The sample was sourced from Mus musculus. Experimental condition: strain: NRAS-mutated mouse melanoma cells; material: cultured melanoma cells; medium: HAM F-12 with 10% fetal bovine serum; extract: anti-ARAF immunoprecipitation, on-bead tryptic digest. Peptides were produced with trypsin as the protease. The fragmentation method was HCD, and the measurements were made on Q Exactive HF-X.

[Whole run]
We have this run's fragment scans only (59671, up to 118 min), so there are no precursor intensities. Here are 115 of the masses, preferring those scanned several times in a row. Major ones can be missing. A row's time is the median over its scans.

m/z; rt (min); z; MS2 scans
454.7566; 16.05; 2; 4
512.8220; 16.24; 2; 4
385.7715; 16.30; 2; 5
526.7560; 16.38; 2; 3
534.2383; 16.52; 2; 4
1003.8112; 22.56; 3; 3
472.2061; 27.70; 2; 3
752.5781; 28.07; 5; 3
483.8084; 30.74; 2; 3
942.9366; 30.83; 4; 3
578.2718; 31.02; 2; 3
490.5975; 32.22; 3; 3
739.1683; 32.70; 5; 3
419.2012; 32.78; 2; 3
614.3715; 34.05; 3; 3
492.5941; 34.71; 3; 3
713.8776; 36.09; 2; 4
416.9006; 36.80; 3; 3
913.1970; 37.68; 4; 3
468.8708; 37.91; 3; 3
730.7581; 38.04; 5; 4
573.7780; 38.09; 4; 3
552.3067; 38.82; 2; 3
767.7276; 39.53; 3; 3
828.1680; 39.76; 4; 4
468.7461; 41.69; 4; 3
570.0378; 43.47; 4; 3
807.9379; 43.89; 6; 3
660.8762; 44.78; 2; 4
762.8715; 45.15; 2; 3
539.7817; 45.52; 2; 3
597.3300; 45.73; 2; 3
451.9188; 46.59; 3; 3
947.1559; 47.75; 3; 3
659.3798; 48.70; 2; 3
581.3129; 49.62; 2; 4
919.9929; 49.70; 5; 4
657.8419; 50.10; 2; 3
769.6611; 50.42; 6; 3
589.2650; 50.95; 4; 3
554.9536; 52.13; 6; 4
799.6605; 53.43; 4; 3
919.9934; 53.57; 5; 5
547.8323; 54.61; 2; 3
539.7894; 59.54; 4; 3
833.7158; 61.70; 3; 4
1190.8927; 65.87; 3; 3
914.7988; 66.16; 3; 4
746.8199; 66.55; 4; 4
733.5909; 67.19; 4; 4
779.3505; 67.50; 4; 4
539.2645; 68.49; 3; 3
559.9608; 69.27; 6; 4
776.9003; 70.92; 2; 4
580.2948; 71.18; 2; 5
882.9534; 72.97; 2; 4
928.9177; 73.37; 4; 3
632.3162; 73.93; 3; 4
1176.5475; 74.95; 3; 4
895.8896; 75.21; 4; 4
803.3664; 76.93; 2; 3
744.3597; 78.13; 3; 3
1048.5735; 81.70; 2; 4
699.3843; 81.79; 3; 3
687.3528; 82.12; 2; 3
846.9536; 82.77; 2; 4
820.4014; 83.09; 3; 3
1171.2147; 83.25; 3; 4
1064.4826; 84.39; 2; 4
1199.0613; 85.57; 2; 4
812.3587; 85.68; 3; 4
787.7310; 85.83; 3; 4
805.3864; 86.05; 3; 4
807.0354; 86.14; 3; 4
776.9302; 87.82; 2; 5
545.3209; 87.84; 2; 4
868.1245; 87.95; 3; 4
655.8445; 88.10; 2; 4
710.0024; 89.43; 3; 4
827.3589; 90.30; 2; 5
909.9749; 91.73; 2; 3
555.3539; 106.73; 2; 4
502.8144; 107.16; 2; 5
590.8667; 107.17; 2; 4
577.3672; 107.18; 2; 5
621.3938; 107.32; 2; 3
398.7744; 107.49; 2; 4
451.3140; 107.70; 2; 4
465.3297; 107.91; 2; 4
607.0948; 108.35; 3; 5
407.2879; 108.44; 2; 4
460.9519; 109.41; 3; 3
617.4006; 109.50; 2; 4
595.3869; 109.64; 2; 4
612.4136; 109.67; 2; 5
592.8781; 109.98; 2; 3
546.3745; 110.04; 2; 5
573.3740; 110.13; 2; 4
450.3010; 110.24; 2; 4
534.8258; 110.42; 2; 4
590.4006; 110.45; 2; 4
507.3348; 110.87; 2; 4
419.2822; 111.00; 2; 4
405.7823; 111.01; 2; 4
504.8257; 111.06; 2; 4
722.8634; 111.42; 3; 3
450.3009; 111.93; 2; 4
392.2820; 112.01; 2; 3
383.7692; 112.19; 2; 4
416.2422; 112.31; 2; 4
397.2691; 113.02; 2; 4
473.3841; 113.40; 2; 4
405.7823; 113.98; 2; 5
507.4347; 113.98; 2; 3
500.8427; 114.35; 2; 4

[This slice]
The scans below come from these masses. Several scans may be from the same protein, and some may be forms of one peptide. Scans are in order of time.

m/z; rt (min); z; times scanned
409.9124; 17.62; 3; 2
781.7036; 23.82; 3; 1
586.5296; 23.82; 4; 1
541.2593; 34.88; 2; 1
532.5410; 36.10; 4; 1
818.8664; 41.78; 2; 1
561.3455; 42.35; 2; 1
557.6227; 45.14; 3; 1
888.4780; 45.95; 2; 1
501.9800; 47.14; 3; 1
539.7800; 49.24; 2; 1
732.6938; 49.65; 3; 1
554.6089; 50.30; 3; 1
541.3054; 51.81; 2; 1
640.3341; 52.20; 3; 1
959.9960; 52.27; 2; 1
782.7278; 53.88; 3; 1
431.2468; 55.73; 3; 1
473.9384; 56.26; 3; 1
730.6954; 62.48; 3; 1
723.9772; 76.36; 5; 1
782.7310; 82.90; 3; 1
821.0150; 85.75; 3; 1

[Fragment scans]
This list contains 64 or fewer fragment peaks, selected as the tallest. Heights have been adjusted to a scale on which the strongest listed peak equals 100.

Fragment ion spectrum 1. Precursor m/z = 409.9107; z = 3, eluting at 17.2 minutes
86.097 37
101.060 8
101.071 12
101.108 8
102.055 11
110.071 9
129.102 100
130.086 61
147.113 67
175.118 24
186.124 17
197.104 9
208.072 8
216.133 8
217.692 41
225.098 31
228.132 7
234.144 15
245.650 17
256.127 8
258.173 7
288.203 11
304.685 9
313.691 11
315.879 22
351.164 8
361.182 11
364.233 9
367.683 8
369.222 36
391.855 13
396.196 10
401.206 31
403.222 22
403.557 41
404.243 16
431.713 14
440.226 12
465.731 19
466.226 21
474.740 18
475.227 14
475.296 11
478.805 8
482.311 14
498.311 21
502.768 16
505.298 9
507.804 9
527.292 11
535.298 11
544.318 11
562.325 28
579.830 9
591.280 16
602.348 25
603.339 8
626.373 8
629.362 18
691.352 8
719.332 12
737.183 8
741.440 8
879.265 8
Sequence: NVRKQPTGLSK
Confidence in the match: near certain
Source protein: Multiple myeloma tumor-associated protein 2 homolog (Mmtag2, Q99LX5)
Peak labels: 147.11 y1, 234.14 y2, 404.24 y4, 505.30 y5, 602.35 y6, 507.80 y9++, 498.31 b4, 626.37 b5, 313.69 b5++, 129.10 y1-H2O, 130.09 y1-NH3, 216.13 y2-H2O, 304.69 b5-H2O++, 186.12 a2, 256.13 int. PTG, 86.10 L/I immonium, 101.07 Q immonium, 101.11 K immonium

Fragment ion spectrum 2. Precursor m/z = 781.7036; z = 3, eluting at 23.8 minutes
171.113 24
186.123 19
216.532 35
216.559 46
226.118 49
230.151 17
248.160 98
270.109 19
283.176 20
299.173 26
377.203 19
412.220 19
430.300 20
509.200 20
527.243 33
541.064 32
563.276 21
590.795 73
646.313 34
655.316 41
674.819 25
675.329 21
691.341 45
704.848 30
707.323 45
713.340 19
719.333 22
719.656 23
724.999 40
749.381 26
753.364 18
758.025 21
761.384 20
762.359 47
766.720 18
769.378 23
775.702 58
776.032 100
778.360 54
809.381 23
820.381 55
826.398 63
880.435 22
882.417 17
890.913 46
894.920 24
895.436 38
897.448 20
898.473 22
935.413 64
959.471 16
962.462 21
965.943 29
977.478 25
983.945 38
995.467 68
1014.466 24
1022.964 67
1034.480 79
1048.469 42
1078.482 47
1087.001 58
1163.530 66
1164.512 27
Sequence: AVQNSSRHDGKEVDEGAWETK
Confidence in the match: near certain
Source protein: Protein LYRIC (Mtdh, Q80WJ7)
Peak labels: 248.16 y2, 377.20 y3, 563.28 y4, 691.34 y6, 820.38 y7, 935.41 y8, 1034.48 y9, 1163.53 y10, 646.31 y11++, 674.82 y12++, 965.94 y17++, 1022.96 y18++, 1087.00 y19++, 725.00 y19+++, 758.03 y20+++, 171.11 b2, 299.17 b3, 880.44 b8, 995.47 b9, 590.80 b11++, 655.32 b12++, 704.85 b13++, 762.36 b14++, 890.91 b17++, 983.95 b18++, 1048.47 b19++, 230.15 y2-H2O, 1014.47 y18-NH3++, 1078.48 y19-NH3++, 753.36 b14-H2O++, 775.70 parent-H2O+++, 776.03 parent-NH3+++, 186.12 int. GK

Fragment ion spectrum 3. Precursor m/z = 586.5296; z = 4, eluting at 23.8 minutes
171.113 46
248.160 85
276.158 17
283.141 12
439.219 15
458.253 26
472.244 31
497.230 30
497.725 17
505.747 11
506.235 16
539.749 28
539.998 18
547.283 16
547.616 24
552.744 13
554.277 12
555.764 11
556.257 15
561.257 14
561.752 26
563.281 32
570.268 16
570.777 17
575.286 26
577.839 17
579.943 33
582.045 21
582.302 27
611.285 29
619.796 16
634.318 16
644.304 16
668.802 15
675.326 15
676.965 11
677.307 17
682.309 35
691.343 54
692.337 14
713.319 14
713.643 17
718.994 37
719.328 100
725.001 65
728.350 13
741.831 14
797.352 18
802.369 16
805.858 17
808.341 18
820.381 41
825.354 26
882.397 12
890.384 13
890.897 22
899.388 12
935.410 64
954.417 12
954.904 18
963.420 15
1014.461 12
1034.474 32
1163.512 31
Same neutral mass as scan 2, in a different charge state and at about the same time. Recurring here: scan 2's y2, y4, y6, y7, y8, y9, y10 and y19+++.
Sequence: AVQNSSRHDGKEVDEGAWETK
Confidence in the match: near certain
Source protein: Protein LYRIC (Mtdh, Q80WJ7)
Peak labels: 248.16 y2, 563.28 y4, 634.32 y5, 691.34 y6, 820.38 y7, 935.41 y8, 1034.47 y9, 1163.51 y10, 644.30 y17+++, 682.31 y18+++, 725.00 y19+++, 171.11 b2, 802.37 y7-H2O, 1014.46 y18-NH3++, 882.40 b17-NH3++

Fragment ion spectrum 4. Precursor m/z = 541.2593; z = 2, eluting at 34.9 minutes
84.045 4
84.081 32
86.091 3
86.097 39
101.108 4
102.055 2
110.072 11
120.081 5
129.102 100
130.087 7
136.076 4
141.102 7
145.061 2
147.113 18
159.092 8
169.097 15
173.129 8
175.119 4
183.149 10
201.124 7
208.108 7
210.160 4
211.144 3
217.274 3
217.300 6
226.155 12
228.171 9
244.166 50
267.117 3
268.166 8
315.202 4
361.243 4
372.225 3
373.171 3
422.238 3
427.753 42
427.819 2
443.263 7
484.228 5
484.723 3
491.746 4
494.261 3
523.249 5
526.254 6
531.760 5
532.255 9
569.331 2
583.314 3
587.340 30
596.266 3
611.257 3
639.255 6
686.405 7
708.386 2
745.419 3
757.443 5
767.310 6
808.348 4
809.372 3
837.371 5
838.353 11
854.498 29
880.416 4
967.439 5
Sequence: none found
A peptide near this m/z would explain some peaks: KVPAVPETLK (2+), giving 147.11 y1, 228.17 b2, 361.24 y3, 587.34 y5, 686.41 y6, 757.44 y7, 854.50 y8

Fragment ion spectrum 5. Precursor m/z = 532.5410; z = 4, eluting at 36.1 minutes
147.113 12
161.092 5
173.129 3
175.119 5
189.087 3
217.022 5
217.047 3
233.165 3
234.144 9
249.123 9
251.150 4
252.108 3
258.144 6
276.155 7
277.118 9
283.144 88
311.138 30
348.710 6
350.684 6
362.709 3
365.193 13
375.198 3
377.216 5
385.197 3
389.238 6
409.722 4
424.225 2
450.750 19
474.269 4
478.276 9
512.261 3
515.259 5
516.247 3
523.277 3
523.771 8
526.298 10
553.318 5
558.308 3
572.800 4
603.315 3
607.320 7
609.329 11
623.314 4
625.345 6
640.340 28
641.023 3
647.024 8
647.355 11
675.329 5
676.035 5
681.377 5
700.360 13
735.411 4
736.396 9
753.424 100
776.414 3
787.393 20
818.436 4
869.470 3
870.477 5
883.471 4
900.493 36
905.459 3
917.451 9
Sequence: TSLSAGPRLEPSLHQHQLR
Confidence in the match: very likely
Source protein: Activating signal cointegrator 1 (Trip4, Q9QXN3)
Peak labels: 175.12 y1, 553.32 y4, 681.38 y5, 818.44 y6, 409.72 y6++, 558.31 y9++, 609.33 y16+++, 647.02 y17+++, 676.04 y18+++, 189.09 b2, 161.09 a2, 647.36 y17+++ isotope
Probably mixed in: YFLNHIEK (2+), giving 147.11 y1, 276.16 y2, 311.14 b2, 389.24 y3, 424.23 b3, 526.30 y4, 640.34 y5, 753.42 y6, 900.49 y7, 917.45 b7

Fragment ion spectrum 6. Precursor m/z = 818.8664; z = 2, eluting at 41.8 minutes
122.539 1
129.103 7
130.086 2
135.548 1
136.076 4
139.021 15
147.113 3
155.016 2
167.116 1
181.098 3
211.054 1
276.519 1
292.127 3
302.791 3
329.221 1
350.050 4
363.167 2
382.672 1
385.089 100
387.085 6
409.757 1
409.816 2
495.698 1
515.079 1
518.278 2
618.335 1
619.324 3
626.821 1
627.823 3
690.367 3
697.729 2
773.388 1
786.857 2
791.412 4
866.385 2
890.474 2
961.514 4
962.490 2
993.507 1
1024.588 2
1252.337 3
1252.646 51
Sequence: no reliable match

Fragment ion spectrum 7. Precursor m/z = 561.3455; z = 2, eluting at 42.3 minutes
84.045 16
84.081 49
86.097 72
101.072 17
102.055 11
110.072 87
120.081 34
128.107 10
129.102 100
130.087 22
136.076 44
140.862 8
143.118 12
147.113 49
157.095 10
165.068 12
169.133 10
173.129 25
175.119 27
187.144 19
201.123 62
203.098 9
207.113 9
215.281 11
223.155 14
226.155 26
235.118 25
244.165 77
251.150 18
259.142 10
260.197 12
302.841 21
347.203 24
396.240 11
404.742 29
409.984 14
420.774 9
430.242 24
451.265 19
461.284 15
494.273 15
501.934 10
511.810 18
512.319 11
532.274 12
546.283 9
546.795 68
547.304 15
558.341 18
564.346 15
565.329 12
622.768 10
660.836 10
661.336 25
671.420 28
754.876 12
Sequence: VTLHIKWPK
Confidence in the match: near certain
Source protein: ATP-dependent RNA helicase DHX30 (Dhx30, Q99PU8)
Peak labels: 147.11 y1, 244.17 y2, 430.24 y3, 558.34 y4, 671.42 y5, 404.74 y6++, 461.28 y7++, 511.81 y8++, 201.12 b2, 451.27 b4, 564.35 b5, 129.10 y1-H2O, 130.09 y1-NH3, 226.16 y2-H2O, 173.13 a2, 223.16 int. LH-CO, 251.15 int. LH, 84.08 K-NH3 immonium, 86.10 L/I immonium, 110.07 H immonium

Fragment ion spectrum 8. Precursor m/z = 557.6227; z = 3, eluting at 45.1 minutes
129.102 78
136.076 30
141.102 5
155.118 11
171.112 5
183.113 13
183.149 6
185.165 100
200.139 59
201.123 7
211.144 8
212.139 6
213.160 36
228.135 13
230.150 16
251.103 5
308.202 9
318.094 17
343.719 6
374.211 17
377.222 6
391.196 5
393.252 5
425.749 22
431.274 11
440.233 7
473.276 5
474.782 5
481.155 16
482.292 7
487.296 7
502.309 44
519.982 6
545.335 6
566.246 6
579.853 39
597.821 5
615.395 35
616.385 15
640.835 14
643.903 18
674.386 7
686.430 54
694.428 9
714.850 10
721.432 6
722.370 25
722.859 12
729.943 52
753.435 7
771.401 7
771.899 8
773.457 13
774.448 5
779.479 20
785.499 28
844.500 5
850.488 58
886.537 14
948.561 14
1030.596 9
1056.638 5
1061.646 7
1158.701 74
Sequence: NLYSDDIPHALREK
Confidence in the match: near certain
Source protein: Eukaryotic translation initiation factor 3 subunit E (Eif3e, P60229)
Peak labels: 545.34 y4, 616.39 y5, 753.44 y6, 377.22 y6++, 850.49 y7, 425.75 y7++, 482.29 y8++, 640.84 y11++, 722.37 y12++, 228.14 b2, 391.20 b3, 129.10 y1-H2O, 473.28 y8-H2O++, 200.14 a2, 318.09 int. SDD, 481.16 int. YSDD, 136.08 Y immonium

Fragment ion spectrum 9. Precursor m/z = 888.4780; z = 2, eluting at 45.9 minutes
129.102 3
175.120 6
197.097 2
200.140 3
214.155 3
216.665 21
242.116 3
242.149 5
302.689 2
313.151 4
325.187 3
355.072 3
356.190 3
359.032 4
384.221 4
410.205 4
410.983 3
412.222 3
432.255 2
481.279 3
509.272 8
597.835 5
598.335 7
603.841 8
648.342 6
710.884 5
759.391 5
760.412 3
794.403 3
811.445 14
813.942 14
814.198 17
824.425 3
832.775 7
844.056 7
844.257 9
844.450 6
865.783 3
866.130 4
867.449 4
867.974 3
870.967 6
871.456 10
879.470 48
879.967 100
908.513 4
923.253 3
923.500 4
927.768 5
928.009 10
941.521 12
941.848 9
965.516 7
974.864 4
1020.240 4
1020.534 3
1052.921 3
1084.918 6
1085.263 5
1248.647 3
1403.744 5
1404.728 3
Sequence: QLNPENIRPGGPAGLSR
Confidence in the match: very likely
Source protein: ATP-dependent RNA helicase DHX30 (Dhx30, Q99PU8)
Peak labels: 175.12 y1, 432.26 y4, 811.45 y9, 597.84 y12++, 710.88 y14++, 242.15 b2, 356.19 b3, 965.52 b8, 794.40 y9-NH3, 1403.74 y14-NH3, 759.39 y15-NH3++, 214.16 a2, 879.47 parent-H2O++, 879.97 parent-NH3++, 325.19 int. LNP, 598.34 y12++ isotope

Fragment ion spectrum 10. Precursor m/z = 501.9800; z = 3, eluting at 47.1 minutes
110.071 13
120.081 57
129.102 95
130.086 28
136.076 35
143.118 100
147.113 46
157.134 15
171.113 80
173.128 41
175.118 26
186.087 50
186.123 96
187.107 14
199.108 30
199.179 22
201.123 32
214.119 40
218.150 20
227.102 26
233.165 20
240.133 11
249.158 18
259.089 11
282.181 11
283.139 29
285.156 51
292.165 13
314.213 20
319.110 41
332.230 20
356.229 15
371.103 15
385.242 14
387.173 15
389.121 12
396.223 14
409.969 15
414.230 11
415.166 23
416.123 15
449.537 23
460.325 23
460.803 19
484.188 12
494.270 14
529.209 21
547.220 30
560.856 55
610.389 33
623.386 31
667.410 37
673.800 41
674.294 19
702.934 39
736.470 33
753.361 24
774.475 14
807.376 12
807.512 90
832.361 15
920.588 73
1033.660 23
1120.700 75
Sequence: VANVSLLALYKGKK
Confidence in the match: near certain
Source protein: Small ribosomal subunit protein uS12 (Rps23, P62267)
Peak labels: 147.11 y1, 332.23 y3, 460.33 y4, 623.39 y5, 736.47 y6, 807.51 y7, 920.59 y8, 460.80 y8++, 1033.66 y9, 1120.70 y10, 560.86 y10++, 610.39 y11++, 667.41 y12++, 702.93 y13++, 171.11 b2, 285.16 b3, 129.10 y1-H2O, 130.09 y1-NH3, 143.12 a2, 173.13 int. SL-CO, 186.09 int. AN, 186.12 int. KG, 187.11 int. VS, 201.12 int. SL, 214.12 int. NV, 292.17 int. YK, 385.24 int. SLLA, 136.08 Y immonium

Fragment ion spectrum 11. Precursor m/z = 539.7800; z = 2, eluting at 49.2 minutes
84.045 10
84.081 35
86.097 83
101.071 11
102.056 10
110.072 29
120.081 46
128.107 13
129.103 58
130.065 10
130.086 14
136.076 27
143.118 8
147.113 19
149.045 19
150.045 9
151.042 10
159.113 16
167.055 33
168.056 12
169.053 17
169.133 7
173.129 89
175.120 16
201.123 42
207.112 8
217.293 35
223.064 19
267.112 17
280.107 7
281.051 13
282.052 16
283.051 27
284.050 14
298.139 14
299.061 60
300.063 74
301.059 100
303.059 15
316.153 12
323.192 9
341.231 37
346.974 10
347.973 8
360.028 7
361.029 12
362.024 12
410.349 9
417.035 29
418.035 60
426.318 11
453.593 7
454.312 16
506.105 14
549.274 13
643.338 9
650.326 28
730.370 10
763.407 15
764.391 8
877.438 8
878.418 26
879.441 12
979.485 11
Sequence: VTDLTTSWR
Confidence in the match: near certain
Source protein: [F-actin]-monooxygenase MICAL2 (Mical2, Q8BML1)
Peak labels: 175.12 y1, 549.27 y4, 650.33 y5, 763.41 y6, 979.49 y8, 201.12 b2, 316.15 b3, 298.14 b3-H2O, 173.13 a2, 86.10 L/I immonium

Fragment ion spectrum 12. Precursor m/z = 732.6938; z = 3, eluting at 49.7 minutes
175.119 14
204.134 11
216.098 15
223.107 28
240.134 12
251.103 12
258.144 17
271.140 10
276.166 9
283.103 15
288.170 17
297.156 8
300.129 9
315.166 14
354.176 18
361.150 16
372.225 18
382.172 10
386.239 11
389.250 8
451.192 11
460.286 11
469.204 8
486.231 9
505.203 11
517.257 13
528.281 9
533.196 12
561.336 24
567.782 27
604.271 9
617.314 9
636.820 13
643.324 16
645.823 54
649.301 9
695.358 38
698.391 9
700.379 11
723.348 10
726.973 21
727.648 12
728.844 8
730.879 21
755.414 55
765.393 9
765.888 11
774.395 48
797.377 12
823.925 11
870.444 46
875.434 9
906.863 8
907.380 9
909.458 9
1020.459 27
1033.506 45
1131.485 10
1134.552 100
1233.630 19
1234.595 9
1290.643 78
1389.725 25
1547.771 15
Sequence: none found

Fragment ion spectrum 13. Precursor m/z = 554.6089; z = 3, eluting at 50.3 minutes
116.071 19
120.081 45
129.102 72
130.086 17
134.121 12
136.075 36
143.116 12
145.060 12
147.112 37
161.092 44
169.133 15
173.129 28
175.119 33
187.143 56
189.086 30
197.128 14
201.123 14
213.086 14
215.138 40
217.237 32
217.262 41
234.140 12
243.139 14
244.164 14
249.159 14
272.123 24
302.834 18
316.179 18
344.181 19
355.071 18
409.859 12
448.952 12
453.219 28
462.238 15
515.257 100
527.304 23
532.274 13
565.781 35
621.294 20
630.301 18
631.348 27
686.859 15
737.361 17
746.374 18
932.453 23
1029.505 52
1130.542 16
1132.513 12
Sequence: TSTLETPWDVRNDK
Confidence in the match: near certain
Source protein: Serum response factor-binding protein 1 (Srfbp1, Q9CZ91)
Peak labels: 147.11 y1, 631.35 y5, 316.18 y5++, 746.37 y6, 932.45 y7, 1029.51 y8, 515.26 y8++, 565.78 y9++, 630.30 y10++, 737.36 y12++, 189.09 b2, 1130.54 b10, 129.10 y1-H2O, 130.09 y1-NH3, 621.29 y10-H2O++, 272.12 b3-H2O, 161.09 a2, 187.14 int. TL-CO, 197.13 int. TL-H2O, 215.14 int. TL, 344.18 int. TLE

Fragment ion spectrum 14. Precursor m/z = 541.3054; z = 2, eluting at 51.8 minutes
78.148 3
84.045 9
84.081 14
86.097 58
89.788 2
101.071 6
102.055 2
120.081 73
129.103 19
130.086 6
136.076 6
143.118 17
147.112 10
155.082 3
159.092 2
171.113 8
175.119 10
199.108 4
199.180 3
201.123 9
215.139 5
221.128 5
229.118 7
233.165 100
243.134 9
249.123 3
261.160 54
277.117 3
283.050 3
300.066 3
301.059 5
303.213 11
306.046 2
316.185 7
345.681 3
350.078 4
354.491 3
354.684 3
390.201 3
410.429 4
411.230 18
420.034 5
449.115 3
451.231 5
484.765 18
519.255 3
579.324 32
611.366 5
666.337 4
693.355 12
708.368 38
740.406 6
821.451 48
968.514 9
Sequence: LFLEFERK
Confidence in the match: near certain
Source protein: Protein regulator of cytokinesis 1 (Prc1, Q99K43)
Peak labels: 147.11 y1, 303.21 y2, 579.32 y4, 708.37 y5, 354.68 y5++, 821.45 y6, 411.23 y6++, 968.51 y7, 484.77 y7++, 261.16 b2, 129.10 y1-H2O, 130.09 y1-NH3, 345.68 y5-H2O++, 233.17 a2, 215.14 int. LE-CO, 243.13 int. LE, 249.12 int. EF-CO, 277.12 int. EF, 390.20 int. FLE, 84.05 E-H2O immonium, 84.08 K-NH3 immonium, 86.10 L/I immonium, 102.06 E immonium, 120.08 F immonium

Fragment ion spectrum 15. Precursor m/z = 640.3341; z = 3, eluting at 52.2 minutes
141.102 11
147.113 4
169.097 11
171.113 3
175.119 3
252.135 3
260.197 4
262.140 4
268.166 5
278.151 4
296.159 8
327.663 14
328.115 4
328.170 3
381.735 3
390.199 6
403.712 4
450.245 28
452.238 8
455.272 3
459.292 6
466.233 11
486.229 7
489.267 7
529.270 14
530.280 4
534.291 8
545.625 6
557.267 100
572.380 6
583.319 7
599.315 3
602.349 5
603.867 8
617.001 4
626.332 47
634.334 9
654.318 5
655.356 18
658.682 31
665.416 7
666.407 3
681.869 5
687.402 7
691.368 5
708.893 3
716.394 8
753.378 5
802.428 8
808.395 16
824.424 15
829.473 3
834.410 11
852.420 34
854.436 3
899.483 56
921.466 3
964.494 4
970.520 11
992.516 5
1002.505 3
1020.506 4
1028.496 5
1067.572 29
Sequence: REEAAPPTPAPDDLAQLK
Confidence in the match: near certain
Source protein: Protein LYRIC (Mtdh, Q80WJ7)
Peak labels: 147.11 y1, 260.20 y2, 459.29 y4, 572.38 y5, 687.40 y6, 802.43 y7, 899.48 y8, 450.25 y8++, 970.52 y9, 1067.57 y10, 534.29 y10++, 681.87 y13++, 486.23 b4, 557.27 b5, 654.32 b6, 327.66 b6++, 852.42 b8, 1020.51 b10, 834.41 b8-H2O, 466.23 b9-H2O++, 1002.51 b10-H2O, 529.27 a5, 824.42 a8, 992.52 a10, 634.33 parent-H2O+++, 141.10 int. AP-CO, 169.10 int. AP, 278.15 int. PPT-H2O, 296.16 int. PPT, 328.12 int. PDD

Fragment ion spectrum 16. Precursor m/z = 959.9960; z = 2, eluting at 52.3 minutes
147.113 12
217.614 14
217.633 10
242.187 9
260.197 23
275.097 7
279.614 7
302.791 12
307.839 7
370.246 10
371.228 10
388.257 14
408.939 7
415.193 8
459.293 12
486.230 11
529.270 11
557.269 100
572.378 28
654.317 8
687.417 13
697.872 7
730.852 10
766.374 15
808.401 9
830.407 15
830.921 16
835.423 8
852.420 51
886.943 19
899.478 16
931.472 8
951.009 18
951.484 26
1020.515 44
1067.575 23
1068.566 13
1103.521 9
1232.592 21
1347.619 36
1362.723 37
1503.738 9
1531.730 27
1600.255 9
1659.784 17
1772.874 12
Same neutral mass as scan 15, at another charge and at about the same time. Shared peaks include that scan's b8, b10, y1, y2, y4, y5, y8 and y10.
Sequence: REEAAPPTPAPDDLAQLK
Confidence in the match: near certain
Source protein: Protein LYRIC (Mtdh, Q80WJ7)
Peak labels: 147.11 y1, 260.20 y2, 388.26 y3, 459.29 y4, 572.38 y5, 899.48 y8, 1067.58 y10, 1362.72 y13, 415.19 b3, 486.23 b4, 557.27 b5, 654.32 b6, 852.42 b8, 1020.52 b10, 1232.59 b12, 1347.62 b13, 730.85 b14++, 1531.73 b15, 766.37 b15++, 1659.78 b16, 830.41 b16++, 1772.87 b17, 886.94 b17++, 242.19 y2-H2O, 370.25 y3-H2O, 371.23 y3-NH3, 931.47 b9-H2O, 529.27 a5, 1503.74 a15, 951.48 parent-NH3++

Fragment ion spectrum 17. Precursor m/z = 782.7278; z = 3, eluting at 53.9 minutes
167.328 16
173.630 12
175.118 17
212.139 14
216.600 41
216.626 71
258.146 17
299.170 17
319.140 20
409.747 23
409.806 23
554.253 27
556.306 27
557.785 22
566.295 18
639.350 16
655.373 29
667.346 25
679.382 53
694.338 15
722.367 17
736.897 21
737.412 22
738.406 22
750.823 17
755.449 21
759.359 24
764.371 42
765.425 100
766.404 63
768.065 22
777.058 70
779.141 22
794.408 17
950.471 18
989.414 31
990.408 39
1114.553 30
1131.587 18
Sequence: RAVETSDDDLIPFGDRPTVSR
Confidence in the match: very likely
Source protein: Roquin-1 (Rc3h1, Q4VGL6)
Peak labels: 175.12 y1, 1131.59 y10, 566.30 y10++, 679.38 y12++, 736.90 y13++, 794.41 y14++, 759.36 b7, 989.41 b9, 1114.55 y10-NH3, 557.79 y10-NH3++, 777.06 parent-NH3+++

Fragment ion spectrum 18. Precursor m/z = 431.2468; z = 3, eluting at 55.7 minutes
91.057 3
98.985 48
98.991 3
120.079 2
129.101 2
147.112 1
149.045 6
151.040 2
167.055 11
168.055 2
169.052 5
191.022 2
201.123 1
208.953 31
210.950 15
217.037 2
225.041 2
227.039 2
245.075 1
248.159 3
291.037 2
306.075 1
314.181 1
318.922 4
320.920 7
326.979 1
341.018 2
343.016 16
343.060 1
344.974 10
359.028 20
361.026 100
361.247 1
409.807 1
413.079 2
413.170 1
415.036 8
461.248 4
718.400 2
Sequence: KGQFIEDLITK
Confidence in the match: very likely
Source protein: Activating signal cointegrator 1 (Trip4, Q9QXN3)
Peak labels: 147.11 y1, 248.16 y2, 361.25 y3, 718.40 y6, 314.18 b3, 461.25 b4, 129.10 y1-H2O, 120.08 F immonium

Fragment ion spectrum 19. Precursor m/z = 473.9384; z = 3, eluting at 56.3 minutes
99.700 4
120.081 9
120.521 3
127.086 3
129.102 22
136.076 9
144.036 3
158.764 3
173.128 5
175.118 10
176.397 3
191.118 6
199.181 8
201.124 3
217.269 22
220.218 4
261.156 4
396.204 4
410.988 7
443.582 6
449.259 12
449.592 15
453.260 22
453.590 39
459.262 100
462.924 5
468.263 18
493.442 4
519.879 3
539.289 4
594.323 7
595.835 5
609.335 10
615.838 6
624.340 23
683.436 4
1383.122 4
Sequence: none found

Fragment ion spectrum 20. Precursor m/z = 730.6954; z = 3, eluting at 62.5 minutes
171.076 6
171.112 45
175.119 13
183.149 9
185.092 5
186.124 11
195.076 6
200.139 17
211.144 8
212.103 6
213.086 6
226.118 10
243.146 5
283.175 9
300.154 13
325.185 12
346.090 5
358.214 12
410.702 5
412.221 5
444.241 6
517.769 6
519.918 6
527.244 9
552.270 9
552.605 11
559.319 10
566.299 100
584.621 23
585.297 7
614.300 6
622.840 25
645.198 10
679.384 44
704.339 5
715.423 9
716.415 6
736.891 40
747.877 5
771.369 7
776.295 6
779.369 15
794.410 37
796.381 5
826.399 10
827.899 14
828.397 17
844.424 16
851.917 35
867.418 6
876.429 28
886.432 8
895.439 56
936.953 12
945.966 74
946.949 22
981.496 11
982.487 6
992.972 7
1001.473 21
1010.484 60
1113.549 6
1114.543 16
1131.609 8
Against scan 17, the neutral mass is about 156.10 Da lighter. Recurring here: that scan's y1, y10++, y12++, y13++ and y14++.
Sequence: AVETSDDDLIPFGDRPTVSR
Confidence in the match: near certain
Source protein: Roquin-1 (Rc3h1, Q4VGL6)
Peak labels: 175.12 y1, 559.32 y5, 715.42 y6, 358.21 y6++, 444.24 y8++, 517.77 y9++, 566.30 y10++, 622.84 y11++, 679.38 y12++, 736.89 y13++, 794.41 y14++, 851.92 y15++, 895.44 y16++, 945.97 y17++, 1010.48 y18++, 171.11 b2, 300.15 b3, 886.43 y16-H2O++, 936.95 y17-H2O++, 1001.47 y18-H2O++, 183.15 int. IP-CO, 211.14 int. IP, 346.09 int. DDD

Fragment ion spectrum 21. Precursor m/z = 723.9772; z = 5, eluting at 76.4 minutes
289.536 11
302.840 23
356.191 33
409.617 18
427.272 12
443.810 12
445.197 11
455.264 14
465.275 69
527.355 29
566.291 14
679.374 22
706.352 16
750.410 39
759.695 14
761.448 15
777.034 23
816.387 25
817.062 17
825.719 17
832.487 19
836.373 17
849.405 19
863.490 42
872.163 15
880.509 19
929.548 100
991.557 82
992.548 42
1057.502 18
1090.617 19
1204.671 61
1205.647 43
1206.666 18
Sequence: unassigned
A peptide near this m/z would explain some peaks: LQNVQIALDYLR (2+), giving 356.19 b3, 455.26 b4, 566.29 y4, 679.37 y5, 750.41 y6, 991.56 y8, 1204.67 y10

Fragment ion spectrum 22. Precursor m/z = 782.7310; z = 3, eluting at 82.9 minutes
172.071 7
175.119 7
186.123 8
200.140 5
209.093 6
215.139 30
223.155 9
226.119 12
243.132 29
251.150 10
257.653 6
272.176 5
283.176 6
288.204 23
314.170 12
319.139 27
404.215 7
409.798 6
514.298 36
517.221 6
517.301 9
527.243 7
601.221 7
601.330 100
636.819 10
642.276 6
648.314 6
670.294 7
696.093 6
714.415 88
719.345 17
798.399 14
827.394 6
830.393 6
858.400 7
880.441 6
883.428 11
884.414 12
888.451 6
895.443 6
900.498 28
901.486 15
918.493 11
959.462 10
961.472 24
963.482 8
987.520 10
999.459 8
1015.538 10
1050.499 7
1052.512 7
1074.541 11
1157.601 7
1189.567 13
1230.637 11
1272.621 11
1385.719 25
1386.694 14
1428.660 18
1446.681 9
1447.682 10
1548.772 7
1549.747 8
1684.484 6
Sequence: IEAFLSHYPVDSSWISPELR
Confidence in the match: near certain
Source protein: ATP-dependent RNA helicase DHX30 (Dhx30, Q99PU8)
Peak labels: 175.12 y1, 288.20 y2, 514.30 y4, 257.65 y4++, 601.33 y5, 714.42 y6, 900.50 y7, 987.52 y8, 1074.54 y9, 1189.57 y10, 1385.72 y12, 1548.77 y13, 1052.51 y18++, 243.13 b2, 314.17 b3, 798.40 b7, 961.47 b8, 1157.60 b10, 1272.62 b11, 636.82 b11++, 1446.68 b13, 1428.66 b13-H2O, 215.14 a2, 1447.68 b13 isotope
Probably mixed in: NGFIQSLKDDPSQSTNVLGEAK (3+), giving 172.07 b2, 319.14 b3, 404.22 y4, 517.30 y5, 918.49 y9, 1230.64 y12

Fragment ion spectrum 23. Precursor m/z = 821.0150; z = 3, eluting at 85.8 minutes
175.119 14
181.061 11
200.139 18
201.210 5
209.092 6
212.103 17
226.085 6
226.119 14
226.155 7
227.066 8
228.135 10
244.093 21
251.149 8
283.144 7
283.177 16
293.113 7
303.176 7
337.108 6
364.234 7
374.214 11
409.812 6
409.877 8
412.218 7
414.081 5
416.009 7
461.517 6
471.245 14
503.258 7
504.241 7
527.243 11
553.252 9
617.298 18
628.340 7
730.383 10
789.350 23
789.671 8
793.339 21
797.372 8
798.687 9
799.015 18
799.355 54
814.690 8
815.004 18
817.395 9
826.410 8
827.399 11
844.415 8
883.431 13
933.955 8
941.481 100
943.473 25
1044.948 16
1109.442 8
Sequence: no peptide assigned

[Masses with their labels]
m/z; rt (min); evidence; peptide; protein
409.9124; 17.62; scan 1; NVRKQPTGLSK; Mmtag2
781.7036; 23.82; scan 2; AVQNSSRHDGKEVDEGAWETK; Mtdh
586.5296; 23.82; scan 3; AVQNSSRHDGKEVDEGAWETK; Mtdh
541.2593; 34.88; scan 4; unknown; -
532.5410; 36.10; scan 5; TSLSAGPRLEPSLHQHQLR; Trip4
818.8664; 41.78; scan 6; unknown; -
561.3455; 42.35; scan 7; VTLHIKWPK; Dhx30
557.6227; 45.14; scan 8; NLYSDDIPHALREK; Eif3e
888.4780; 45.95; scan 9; QLNPENIRPGGPAGLSR; Dhx30
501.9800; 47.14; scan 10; VANVSLLALYKGKK; Rps23
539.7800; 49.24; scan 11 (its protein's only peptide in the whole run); VTDLTTSWR; Mical2 (rests on one peptide)
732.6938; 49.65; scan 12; unknown; -
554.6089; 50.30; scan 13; TSTLETPWDVRNDK; Srfbp1
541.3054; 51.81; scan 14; LFLEFERK; Prc1
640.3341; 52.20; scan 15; REEAAPPTPAPDDLAQLK; Mtdh
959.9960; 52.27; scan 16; REEAAPPTPAPDDLAQLK; Mtdh
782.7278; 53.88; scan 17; RAVETSDDDLIPFGDRPTVSR; Rc3h1
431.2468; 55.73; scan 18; KGQFIEDLITK; Trip4
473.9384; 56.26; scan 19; unknown; -
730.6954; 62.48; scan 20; AVETSDDDLIPFGDRPTVSR; Rc3h1
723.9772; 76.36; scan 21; unknown; -
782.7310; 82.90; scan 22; IEAFLSHYPVDSSWISPELR; Dhx30
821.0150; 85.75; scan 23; unknown; -

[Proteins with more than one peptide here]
- Scans 2, 3, 15 and 16: 2 peptides of Protein LYRIC (Mtdh, Q80WJ7). These scans cover residues 89-106 and 174-194 of its 579 residues.
- Scans 5 and 18: 2 peptides of Activating signal cointegrator 1 (Trip4, Q9QXN3). These scans cover residues 60-70 and 403-421 of its 581 residues.
- Scans 7, 9 and 22: 3 peptides of ATP-dependent RNA helicase DHX30 (Dhx30, Q99PU8). These scans cover residues 110-118, 190-206 and 381-400 of its 1217 residues.
- Scans 17 and 20: 2 peptides of Roquin-1 (Rc3h1, Q4VGL6). These scans cover residues 856-876 of its 1130 residues.